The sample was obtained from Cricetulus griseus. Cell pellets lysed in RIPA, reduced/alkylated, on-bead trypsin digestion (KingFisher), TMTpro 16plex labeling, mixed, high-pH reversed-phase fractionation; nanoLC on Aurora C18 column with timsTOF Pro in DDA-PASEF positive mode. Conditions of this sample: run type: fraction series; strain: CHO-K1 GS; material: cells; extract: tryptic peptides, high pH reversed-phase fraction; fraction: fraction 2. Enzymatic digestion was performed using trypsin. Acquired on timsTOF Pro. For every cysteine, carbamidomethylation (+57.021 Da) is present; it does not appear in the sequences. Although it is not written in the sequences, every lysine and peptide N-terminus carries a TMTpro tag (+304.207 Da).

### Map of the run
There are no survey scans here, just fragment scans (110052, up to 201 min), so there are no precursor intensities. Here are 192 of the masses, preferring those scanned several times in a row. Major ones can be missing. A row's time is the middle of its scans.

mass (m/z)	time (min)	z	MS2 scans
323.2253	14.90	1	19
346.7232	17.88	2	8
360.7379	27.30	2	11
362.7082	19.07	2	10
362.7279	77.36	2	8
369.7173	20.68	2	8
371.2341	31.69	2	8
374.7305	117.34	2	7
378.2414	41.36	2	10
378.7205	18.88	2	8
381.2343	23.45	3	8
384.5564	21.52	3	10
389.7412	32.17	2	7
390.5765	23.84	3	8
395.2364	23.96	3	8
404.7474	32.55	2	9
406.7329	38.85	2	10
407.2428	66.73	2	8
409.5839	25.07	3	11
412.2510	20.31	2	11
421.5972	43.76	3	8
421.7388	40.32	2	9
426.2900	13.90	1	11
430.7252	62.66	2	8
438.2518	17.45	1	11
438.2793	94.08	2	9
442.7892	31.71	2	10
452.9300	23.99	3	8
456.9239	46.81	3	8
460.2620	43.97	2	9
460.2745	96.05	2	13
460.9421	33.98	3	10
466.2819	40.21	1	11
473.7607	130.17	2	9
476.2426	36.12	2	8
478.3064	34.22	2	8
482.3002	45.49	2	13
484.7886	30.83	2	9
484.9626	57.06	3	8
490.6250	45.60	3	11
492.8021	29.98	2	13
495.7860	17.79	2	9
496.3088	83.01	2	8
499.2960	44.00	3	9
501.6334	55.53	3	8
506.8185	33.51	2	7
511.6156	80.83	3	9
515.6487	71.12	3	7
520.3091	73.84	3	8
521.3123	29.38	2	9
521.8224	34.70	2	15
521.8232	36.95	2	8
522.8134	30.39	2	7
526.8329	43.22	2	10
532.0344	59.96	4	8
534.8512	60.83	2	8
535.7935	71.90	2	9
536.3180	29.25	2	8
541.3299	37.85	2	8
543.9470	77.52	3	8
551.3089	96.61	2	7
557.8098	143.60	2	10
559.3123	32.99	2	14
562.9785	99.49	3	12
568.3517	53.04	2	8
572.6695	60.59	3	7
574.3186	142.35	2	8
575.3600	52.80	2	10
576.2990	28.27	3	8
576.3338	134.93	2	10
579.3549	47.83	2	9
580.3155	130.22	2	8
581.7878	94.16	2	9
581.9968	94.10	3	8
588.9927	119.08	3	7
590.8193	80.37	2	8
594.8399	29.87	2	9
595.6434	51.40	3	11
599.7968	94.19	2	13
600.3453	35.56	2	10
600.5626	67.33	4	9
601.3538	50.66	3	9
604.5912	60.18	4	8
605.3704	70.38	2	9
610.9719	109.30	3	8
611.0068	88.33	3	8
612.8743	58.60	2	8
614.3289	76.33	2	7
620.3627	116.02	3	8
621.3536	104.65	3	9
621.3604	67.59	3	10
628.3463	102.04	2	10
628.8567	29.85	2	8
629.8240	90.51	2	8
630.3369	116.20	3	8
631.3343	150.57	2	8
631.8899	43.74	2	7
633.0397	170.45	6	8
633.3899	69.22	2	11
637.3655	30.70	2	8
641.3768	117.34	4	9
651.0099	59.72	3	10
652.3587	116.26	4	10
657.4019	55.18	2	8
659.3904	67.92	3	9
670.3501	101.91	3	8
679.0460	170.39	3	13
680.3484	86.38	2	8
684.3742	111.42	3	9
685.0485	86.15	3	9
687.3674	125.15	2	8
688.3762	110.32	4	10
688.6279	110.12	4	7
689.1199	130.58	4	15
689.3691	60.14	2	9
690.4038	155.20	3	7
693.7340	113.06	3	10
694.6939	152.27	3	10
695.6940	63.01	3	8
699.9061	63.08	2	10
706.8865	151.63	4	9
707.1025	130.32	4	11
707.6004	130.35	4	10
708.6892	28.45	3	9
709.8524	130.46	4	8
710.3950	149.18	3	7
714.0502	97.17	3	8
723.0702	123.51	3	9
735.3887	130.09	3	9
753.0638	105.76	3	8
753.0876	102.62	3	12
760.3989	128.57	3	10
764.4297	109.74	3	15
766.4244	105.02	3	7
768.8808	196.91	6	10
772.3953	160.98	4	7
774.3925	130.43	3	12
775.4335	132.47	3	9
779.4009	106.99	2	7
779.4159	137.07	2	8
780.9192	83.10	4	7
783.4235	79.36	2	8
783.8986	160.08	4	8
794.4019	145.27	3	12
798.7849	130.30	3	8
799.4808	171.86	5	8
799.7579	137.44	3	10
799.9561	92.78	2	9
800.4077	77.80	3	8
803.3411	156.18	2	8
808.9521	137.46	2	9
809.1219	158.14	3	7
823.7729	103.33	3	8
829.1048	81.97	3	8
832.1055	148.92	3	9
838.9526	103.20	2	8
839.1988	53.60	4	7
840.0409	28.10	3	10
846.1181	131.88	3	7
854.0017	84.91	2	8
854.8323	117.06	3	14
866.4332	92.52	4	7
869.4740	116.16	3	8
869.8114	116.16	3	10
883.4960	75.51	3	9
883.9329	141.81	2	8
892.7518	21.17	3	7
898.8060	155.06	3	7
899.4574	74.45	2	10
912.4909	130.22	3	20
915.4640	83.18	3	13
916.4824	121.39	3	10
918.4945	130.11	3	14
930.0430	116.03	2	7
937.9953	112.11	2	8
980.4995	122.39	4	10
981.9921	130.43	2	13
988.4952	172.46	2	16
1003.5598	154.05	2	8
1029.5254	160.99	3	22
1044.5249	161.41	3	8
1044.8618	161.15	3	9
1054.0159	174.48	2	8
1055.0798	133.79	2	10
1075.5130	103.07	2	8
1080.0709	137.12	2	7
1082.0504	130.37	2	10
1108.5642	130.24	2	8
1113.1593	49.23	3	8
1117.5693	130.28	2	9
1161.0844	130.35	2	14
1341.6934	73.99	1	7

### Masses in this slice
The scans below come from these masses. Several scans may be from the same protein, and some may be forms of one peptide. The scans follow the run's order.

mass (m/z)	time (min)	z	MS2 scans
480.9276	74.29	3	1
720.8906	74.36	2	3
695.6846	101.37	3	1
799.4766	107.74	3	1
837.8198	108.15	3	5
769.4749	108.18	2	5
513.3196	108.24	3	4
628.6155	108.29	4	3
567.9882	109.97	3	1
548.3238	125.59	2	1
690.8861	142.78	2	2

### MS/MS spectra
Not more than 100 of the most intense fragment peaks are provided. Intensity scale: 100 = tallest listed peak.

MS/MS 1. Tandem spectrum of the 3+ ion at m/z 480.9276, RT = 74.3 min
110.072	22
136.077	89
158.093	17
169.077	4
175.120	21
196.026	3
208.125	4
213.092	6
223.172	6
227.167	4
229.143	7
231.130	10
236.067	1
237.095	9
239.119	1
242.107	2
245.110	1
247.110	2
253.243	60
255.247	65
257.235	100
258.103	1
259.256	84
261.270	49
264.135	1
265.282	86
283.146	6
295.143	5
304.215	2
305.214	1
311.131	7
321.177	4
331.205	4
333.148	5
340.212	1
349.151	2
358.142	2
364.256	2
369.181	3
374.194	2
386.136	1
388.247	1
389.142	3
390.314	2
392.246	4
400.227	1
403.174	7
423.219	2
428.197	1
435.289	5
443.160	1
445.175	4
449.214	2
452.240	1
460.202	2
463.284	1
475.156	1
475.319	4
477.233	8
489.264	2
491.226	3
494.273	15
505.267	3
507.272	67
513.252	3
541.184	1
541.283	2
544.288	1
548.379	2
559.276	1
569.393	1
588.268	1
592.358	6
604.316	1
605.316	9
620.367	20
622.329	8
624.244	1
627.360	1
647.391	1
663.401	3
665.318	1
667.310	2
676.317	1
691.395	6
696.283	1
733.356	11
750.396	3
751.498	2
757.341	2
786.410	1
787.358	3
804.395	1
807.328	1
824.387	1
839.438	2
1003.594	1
Assigned peaks: {"136.077": "imm(Y)", "158.093": "y1-NH3", "175.120": "y1", "305.214": "whole tag", "331.205": "y3", "349.151": "int. QYG", "364.256": "a1", "392.246": "b1", "489.264": "b2-H2O", "491.226": "int. AQQY", "494.273": "y4", "507.272": "b2", "592.358": "a3", "605.316": "y5-NH3", "620.367": "b3", "622.329": "y5", "663.401": "a4", "691.395": "b4", "733.356": "y6-NH3", "750.396": "y6", "804.395": "y7-NH3"}
What it could be:
* SDLAQQYGVR, confident, 99%

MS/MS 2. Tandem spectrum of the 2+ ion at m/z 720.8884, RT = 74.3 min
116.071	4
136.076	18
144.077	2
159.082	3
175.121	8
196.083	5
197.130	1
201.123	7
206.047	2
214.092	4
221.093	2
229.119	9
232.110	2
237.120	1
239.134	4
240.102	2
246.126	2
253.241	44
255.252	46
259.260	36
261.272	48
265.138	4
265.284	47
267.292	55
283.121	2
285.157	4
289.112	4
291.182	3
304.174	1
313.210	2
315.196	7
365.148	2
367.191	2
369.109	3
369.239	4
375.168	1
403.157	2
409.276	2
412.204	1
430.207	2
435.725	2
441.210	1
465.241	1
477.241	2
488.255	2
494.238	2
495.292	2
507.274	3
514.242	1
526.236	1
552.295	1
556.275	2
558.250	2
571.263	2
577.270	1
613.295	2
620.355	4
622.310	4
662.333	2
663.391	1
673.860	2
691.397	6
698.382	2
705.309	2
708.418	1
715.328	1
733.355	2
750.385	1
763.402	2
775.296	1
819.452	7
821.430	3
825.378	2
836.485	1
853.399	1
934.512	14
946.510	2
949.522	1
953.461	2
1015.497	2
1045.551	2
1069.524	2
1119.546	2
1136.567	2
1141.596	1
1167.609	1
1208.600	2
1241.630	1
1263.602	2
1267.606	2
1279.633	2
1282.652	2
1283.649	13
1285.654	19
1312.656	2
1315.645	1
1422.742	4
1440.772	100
The same neutral mass as scan 1, in a different charge state and at about the same time. Recurring here: scan 1's b2, b3, b4, y1 and y6.
Assigned peaks: {"136.076": "imm(Y)", "175.121": "y1", "367.191": "y6-NH3^2", "477.241": "y4-NH3", "507.274": "b2", "620.355": "b3", "691.397": "b4", "733.355": "y6-NH3", "750.385": "y6", "819.452": "b5", "821.430": "y7", "934.512": "y8", "1167.609": "b8", "1440.772": "precursor"}
What it could be:
* SDLAQQYGVR, possible, 60%

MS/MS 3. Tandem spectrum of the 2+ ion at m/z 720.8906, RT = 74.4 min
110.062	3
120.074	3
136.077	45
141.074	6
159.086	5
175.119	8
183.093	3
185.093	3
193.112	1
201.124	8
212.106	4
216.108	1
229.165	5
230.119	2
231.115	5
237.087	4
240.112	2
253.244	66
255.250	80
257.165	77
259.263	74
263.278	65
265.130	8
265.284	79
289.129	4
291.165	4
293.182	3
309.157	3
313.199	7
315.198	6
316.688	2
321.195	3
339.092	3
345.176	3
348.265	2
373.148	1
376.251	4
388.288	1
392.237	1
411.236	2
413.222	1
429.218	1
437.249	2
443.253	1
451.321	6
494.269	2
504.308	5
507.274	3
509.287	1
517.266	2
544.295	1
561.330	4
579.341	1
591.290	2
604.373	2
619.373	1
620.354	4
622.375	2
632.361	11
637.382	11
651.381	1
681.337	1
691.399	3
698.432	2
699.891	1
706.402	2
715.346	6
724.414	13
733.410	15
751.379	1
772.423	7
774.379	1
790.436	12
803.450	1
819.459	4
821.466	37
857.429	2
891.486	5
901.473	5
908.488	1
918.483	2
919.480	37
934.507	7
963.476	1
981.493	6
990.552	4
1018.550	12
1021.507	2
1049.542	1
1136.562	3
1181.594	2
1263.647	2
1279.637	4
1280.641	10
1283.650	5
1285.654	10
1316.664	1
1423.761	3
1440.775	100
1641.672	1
Assigned peaks: {"136.077": "imm(Y)", "175.119": "y1", "257.165": "y2-NH3", "313.199": "y3-H2O", "494.269": "y4", "507.274": "b2", "620.354": "b3", "691.399": "b4", "819.459": "b5", "934.507": "y8", "1049.542": "y9", "1440.775": "precursor"}
What it could be:
* SDLAQQYGVR, possible, 45%

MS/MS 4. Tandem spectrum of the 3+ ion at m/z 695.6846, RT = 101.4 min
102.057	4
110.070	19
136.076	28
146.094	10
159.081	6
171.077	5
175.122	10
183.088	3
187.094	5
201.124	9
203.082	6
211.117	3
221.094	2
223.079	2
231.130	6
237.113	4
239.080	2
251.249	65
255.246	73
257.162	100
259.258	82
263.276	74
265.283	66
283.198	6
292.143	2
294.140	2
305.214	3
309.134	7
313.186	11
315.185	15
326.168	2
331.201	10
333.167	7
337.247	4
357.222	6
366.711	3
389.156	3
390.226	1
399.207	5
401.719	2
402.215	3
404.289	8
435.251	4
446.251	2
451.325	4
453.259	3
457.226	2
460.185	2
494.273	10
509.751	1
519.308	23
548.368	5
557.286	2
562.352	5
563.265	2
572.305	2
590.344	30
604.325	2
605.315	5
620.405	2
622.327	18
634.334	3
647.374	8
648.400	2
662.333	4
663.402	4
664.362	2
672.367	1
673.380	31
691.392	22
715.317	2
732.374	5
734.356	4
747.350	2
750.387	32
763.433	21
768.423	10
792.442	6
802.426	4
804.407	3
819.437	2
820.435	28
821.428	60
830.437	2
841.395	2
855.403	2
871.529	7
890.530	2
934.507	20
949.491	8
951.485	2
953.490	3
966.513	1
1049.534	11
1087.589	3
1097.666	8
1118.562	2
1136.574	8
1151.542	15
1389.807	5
Compared with scan 1, this peptide measures about 644.27 Da heavier. Shared peaks include that scan's y1, y4, y5 and y6. Moved by the same mass: scan 1's b2 to 1151.542 (b8 here).
Assigned peaks: {"136.076": "imm(Y)", "175.122": "y1", "221.094": "int. YG", "257.162": "y2-NH3", "305.214": "whole tag", "313.186": "int. LAQ", "404.289": "b1", "494.273": "y4", "519.308": "b2", "562.352": "a3", "590.344": "b3", "605.315": "y5-NH3", "622.327": "y5", "663.402": "a4", "673.380": "b4-H2O", "691.392": "b4", "750.387": "y6", "792.442": "a5", "802.426": "b5-H2O", "804.407": "y7-NH3", "820.435": "b5", "821.428": "y7", "841.395": "y15^2", "934.507": "y8", "949.491": "b6", "1049.534": "y9", "1118.562": "y10-H2O", "1136.574": "y10", "1151.542": "b8"}
What it could be:
* VDATEESDLAQQYGVR, confident, 99%

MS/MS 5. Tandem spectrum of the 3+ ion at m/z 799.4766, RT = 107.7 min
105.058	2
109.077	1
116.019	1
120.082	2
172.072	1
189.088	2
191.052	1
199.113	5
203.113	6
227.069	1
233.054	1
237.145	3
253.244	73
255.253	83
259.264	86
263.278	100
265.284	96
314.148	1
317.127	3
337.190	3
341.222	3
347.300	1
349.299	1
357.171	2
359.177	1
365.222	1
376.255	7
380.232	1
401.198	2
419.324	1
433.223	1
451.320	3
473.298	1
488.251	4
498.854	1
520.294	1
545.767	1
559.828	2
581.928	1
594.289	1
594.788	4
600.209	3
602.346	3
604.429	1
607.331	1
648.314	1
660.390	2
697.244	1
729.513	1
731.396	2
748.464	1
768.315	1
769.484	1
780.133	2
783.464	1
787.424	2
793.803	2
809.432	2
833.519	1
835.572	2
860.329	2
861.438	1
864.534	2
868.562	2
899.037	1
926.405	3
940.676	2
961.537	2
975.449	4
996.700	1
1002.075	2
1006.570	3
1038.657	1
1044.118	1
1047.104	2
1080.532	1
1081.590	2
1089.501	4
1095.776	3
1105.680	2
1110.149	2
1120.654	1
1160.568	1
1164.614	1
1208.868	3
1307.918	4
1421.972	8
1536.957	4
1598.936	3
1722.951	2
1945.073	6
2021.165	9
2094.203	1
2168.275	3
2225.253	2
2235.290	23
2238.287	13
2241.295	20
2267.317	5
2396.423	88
Assigned peaks: {"376.255": "b1", "451.320": "y1", "473.298": "b2", "498.854": "y3^2", "602.346": "b3", "731.396": "b4", "793.803": "precursor-NH3^3", "833.519": "y9^2", "975.449": "b6", "996.700": "y3", "1002.075": "y12-H2O^2", "1089.501": "b7", "1095.776": "y4", "1208.868": "y5", "1307.918": "y6", "1421.972": "y7", "2021.165": "y12", "2396.423": "precursor"}
What it could be:
* APEEEDNVLVLKK, probable, 90%

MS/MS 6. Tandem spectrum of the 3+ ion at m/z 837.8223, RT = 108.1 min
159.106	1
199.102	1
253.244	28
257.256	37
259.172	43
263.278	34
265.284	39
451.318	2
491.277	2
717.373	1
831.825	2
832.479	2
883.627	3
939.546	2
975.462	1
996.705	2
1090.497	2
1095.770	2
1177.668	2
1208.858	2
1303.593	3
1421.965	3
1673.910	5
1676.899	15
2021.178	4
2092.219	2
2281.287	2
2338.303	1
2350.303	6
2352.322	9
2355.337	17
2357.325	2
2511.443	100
Against scan 5, the neutral mass is about 115.04 Da heavier. The peaks in common include that scan's y1, y3, y4, y5, y7 and y12. Shifted by that mass: scan 5's b3 to 717.373 (b4 here), b6 to 1090.497 (b7 here).
Assigned peaks: {"451.318": "y1", "491.277": "b2", "717.373": "b4", "831.825": "precursor-H2O^3", "883.627": "y2", "975.462": "b6", "996.705": "y3", "1090.497": "b7", "1095.770": "y4", "1208.858": "y5", "1303.593": "b9", "1421.965": "y7", "2021.178": "y12", "2092.219": "y13", "2511.443": "precursor"}
What it could be:
* DAPEEEDNVLVLKK, probable, 90%

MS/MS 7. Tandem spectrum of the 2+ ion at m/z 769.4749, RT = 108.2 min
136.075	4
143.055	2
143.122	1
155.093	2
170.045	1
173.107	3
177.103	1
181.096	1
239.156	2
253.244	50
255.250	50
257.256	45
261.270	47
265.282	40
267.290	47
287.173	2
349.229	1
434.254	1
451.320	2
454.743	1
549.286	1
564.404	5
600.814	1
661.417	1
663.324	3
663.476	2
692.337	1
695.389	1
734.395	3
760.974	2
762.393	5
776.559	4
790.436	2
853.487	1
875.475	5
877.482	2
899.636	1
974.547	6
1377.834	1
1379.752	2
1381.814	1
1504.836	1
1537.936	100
Assigned peaks: {"434.254": "b1", "451.320": "y1", "549.286": "b2", "564.404": "y2", "663.324": "b3", "663.476": "y3", "734.395": "a4", "760.974": "precursor-NH3^2", "762.393": "b4", "776.559": "y4", "875.475": "b5", "974.547": "b6", "1537.936": "precursor"}
What it could be:
* EDNVLVLK, probable, 90%

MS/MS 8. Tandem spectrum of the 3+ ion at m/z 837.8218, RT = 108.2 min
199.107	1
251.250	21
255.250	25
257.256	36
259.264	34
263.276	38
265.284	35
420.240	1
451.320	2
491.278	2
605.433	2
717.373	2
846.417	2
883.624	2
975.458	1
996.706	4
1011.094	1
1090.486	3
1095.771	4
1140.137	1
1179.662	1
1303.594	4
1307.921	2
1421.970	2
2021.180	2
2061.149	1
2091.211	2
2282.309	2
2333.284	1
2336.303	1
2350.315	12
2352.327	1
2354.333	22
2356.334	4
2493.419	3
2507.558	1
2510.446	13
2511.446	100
Same precursor as scan 6 and at about the same time. The peaks in common include scan 6's b7, b9, y1, y2, y3, y4, y7 and y12.
Assigned peaks: {"420.240": "b1", "451.320": "y1", "491.278": "b2", "717.373": "b4", "846.417": "b5", "883.624": "y2", "975.458": "b6", "996.706": "y3", "1011.094": "y12^2", "1090.486": "b7", "1095.771": "y4", "1303.594": "b9", "1307.921": "y6", "1421.970": "y7", "2021.180": "y12", "2061.149": "b13", "2511.446": "precursor"}
What it could be:
* DAPEEEDNVLVLKK, probable, 90%

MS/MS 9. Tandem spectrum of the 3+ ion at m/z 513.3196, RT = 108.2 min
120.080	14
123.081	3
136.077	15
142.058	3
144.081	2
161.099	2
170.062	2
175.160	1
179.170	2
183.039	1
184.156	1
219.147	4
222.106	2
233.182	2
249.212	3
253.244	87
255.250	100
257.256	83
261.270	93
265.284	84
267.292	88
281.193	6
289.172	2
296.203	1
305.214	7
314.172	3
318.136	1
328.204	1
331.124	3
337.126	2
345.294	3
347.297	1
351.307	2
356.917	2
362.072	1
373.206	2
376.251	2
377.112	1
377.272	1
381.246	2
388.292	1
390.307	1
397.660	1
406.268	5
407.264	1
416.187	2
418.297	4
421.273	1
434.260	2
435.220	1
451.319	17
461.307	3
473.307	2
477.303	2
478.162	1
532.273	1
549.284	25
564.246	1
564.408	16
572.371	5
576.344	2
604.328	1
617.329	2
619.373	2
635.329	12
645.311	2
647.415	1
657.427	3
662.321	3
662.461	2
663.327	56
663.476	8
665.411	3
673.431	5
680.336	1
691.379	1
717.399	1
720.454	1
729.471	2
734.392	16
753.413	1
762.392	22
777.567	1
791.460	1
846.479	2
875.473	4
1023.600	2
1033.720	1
The same neutral mass as scan 7, at another charge and at about the same time. Recurring here: that scan's b1, b2, b3, b4, b5, y1, y2 and y3.
Assigned peaks: {"305.214": "whole tag", "406.268": "a1", "434.260": "b1", "451.319": "y1", "549.284": "b2", "564.408": "y2", "635.329": "a3", "645.311": "b3-H2O", "663.327": "b3", "663.476": "y3", "762.392": "b4", "875.473": "b5"}
What it could be:
* EDNVLVLK, confident, 99%

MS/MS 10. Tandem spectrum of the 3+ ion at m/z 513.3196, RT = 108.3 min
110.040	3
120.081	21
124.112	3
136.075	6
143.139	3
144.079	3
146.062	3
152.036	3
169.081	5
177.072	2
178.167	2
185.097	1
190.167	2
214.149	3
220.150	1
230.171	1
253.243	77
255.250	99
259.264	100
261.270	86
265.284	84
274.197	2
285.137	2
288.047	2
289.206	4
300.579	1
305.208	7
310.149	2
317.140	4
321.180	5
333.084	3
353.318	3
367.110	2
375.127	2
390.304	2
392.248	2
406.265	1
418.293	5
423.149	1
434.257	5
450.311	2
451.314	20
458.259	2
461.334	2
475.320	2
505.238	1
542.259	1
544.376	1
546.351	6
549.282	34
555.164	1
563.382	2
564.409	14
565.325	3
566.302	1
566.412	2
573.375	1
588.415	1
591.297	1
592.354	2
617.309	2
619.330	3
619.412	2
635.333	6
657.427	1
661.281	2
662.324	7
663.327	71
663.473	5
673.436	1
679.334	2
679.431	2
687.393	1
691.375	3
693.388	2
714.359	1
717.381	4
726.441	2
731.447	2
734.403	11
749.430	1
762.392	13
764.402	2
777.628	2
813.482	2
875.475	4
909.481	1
Same precursor as scan 9 and at about the same time. Recurring here: that scan's b1, b2, b3, b4, b5, y1, y2 and y3.
Assigned peaks: {"274.197": "y2-NH3^2", "406.265": "a1", "434.257": "b1", "451.314": "y1", "549.282": "b2", "564.409": "y2", "635.333": "a3", "663.327": "b3", "663.473": "y3", "734.403": "a4", "762.392": "b4", "875.475": "b5"}
What it could be:
* EDNVLVLK, confident, 99%

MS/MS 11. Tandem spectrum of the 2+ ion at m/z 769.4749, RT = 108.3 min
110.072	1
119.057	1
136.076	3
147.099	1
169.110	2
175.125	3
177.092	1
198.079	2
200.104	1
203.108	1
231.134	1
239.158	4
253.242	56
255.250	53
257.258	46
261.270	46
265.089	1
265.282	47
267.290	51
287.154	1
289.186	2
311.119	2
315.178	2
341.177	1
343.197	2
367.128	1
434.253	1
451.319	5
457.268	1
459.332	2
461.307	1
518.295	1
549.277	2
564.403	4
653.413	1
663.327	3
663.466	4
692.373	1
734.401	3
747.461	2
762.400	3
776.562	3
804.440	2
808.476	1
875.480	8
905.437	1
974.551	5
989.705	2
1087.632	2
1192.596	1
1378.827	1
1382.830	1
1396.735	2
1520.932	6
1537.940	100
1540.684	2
Same precursor as scan 7 and at about the same time. Recurring here: that scan's b3, b4, b5, b6, y1, y2, y3 and y4.
Assigned peaks: {"434.253": "b1", "451.319": "y1", "549.277": "b2", "564.403": "y2", "663.327": "b3", "663.466": "y3", "734.401": "a4", "762.400": "b4", "776.562": "y4", "875.480": "b5", "974.551": "b6", "1087.632": "b7", "1537.940": "precursor"}
What it could be:
* EDNVLVLK, likely, 80%

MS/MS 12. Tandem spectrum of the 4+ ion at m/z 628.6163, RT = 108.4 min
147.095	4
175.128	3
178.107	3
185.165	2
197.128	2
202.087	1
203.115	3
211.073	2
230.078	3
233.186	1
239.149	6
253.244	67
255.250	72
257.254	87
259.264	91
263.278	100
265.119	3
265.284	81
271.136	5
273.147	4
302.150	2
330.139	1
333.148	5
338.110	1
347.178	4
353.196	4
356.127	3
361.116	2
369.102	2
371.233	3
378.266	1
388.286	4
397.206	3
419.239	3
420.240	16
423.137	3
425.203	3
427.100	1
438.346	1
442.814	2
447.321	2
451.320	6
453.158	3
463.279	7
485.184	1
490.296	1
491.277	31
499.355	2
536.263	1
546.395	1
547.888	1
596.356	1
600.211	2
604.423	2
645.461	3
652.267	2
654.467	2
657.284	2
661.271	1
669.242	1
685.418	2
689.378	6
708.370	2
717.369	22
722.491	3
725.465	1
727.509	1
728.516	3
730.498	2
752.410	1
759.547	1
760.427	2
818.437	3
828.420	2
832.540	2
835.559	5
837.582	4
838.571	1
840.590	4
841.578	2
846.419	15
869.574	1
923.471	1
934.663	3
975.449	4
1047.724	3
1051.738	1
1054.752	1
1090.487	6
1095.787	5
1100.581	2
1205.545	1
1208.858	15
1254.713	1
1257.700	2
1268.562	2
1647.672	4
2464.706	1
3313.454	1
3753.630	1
The same neutral mass as scan 8, in a different charge state and at about the same time. Recurring here: that scan's b1, b2, b4, b5, b6, b7, y1 and y4.
Assigned peaks: {"420.240": "b1", "451.320": "y1", "463.279": "a2", "491.277": "b2", "654.467": "y6^2", "689.378": "a4", "717.369": "b4", "828.420": "b5-H2O", "846.419": "b5", "975.449": "b6", "1090.487": "b7", "1095.787": "y4", "1208.858": "y5"}
What it could be:
* DAPEEEDNVLVLKK, confident, 99%

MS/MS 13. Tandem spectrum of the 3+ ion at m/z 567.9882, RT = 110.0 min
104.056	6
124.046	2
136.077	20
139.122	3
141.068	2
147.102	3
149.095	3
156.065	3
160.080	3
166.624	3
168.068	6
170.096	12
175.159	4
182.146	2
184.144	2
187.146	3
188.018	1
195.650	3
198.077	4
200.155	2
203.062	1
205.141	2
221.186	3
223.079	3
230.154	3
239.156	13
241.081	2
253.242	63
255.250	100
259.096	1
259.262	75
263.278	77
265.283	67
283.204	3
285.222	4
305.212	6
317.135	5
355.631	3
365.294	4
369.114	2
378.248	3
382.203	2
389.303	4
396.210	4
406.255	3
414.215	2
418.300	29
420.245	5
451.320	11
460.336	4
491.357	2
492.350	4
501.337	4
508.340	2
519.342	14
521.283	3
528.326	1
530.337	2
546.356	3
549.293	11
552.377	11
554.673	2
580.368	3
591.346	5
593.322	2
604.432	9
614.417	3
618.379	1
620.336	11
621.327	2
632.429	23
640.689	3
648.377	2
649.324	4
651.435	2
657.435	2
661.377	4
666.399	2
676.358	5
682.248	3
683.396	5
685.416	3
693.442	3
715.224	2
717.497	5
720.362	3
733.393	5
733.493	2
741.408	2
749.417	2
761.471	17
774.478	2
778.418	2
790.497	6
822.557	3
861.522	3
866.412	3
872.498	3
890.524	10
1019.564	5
Assigned peaks: {"305.212": "whole tag", "418.300": "b1", "451.320": "y1", "491.357": "a2", "501.337": "b2-H2O", "519.342": "b2", "552.377": "y2", "604.432": "a3", "614.417": "b3-H2O", "632.429": "b3", "683.396": "y3", "761.471": "b4", "872.498": "b5-H2O", "890.524": "b5", "1019.564": "b6"}
What it could be:
* ITLEEEMTK, confident, 99%

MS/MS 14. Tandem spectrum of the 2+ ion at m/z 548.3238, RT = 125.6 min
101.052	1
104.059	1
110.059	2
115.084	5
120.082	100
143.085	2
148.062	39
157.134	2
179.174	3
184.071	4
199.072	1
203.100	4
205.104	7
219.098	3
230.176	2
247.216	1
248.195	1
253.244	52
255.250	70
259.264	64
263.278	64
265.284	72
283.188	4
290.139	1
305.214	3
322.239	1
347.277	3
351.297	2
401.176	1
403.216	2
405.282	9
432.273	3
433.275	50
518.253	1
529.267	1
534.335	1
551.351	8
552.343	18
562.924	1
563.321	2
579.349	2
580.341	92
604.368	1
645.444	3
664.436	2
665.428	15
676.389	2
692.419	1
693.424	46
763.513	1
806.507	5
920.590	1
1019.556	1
Assigned peaks: {"120.082": "imm(F)", "148.062": "y1", "219.098": "y2", "290.139": "y3", "305.214": "whole tag", "403.216": "y4", "405.282": "a1", "433.275": "b1", "552.343": "a2", "563.321": "b2-NH3", "580.341": "b2", "665.428": "a3", "676.389": "b3-NH3", "693.424": "b3", "806.507": "b4"}
What it could be:
* QFLLAAE, confident, 98%

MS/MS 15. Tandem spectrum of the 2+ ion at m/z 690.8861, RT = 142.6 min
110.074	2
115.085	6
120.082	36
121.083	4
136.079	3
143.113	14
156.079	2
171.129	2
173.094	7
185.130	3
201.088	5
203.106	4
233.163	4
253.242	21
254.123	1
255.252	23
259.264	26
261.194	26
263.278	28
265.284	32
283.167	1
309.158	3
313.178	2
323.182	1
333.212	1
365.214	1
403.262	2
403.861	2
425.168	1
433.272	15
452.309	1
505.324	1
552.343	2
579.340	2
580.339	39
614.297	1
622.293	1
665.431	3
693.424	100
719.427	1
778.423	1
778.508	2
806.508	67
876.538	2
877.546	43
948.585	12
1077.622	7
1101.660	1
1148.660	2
Against scan 14, this peptide measures about 285.12 Da heavier. The peaks in common include that scan's b1, b2, b3 and b4.
Assigned peaks: {"120.082": "imm(F)", "185.130": "int. LA", "201.088": "int. AE", "433.272": "b1", "552.343": "a2", "580.339": "b2", "665.431": "a3", "693.424": "b3", "778.508": "a4", "806.508": "b4", "877.546": "b5", "948.585": "b6", "1077.622": "b7", "1148.660": "b8"}
What it could be:
* QFLLAAEAVD, confident, 99%

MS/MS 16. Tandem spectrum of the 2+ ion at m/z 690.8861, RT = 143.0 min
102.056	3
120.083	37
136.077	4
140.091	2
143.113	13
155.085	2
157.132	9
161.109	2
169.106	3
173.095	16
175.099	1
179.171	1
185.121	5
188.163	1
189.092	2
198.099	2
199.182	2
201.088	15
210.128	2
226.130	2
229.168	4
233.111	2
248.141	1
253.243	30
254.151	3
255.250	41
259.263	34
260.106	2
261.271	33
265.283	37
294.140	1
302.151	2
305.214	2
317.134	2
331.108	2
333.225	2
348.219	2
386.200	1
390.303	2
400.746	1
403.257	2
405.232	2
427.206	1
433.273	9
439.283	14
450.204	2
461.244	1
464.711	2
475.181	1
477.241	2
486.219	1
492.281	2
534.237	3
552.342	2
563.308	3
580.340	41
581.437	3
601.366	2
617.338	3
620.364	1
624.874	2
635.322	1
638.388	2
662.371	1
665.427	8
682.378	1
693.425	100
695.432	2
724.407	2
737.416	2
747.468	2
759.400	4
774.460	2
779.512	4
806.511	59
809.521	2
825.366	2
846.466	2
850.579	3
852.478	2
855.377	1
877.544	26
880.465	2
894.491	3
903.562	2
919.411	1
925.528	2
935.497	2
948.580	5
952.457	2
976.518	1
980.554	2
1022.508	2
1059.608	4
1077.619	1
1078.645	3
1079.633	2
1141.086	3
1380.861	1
Same precursor as scan 15 and at about the same time. The peaks in common include that scan's b1, b2, b3, b4, b5, b6 and b7.
Assigned peaks: {"102.056": "imm(E)", "120.083": "imm(F)", "201.088": "int. AE", "233.111": "y2", "305.214": "whole tag", "433.273": "b1", "486.219": "y5-H2O", "552.342": "a2", "563.308": "b2-NH3", "580.340": "b2", "665.427": "a3", "682.378": "precursor-NH3^2", "693.425": "b3", "806.511": "b4", "877.544": "b5", "948.580": "b6", "1059.608": "b7-H2O", "1077.619": "b7"}
What it could be:
* QFLLAAEAVD, confident, 99%

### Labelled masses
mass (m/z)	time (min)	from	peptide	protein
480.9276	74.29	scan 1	SDLAQQYGVR	P4HB
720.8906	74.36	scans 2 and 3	SDLAQQYGVR (uncertain)	P4HB, if the peptide is right
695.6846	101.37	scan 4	VDATEESDLAQQYGVR	P4HB
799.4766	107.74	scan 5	APEEEDNVLVLKK	P4HB
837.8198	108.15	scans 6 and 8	DAPEEEDNVLVLKK	P4HB
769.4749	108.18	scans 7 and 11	EDNVLVLK	P4HB
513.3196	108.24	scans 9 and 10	EDNVLVLK	P4HB
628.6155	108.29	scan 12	DAPEEEDNVLVLKK	P4HB
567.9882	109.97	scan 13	ITLEEEMTK	P4HB
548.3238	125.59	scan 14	QFLLAAE	P4HB
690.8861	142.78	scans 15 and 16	QFLLAAEAVD	P4HB

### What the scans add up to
- Scans 1, 4, 5, 6, 7, 8, 9, 10, 12, 13, 14, 15 and 16: 8 peptides of Protein disulfide-isomerase (P4HB, Q8R4U2). These scans cover residues 20-33, 84-99, 173-182 and 320-328 of its 509 residues. Scans 2, 3 and 11 may belong here too.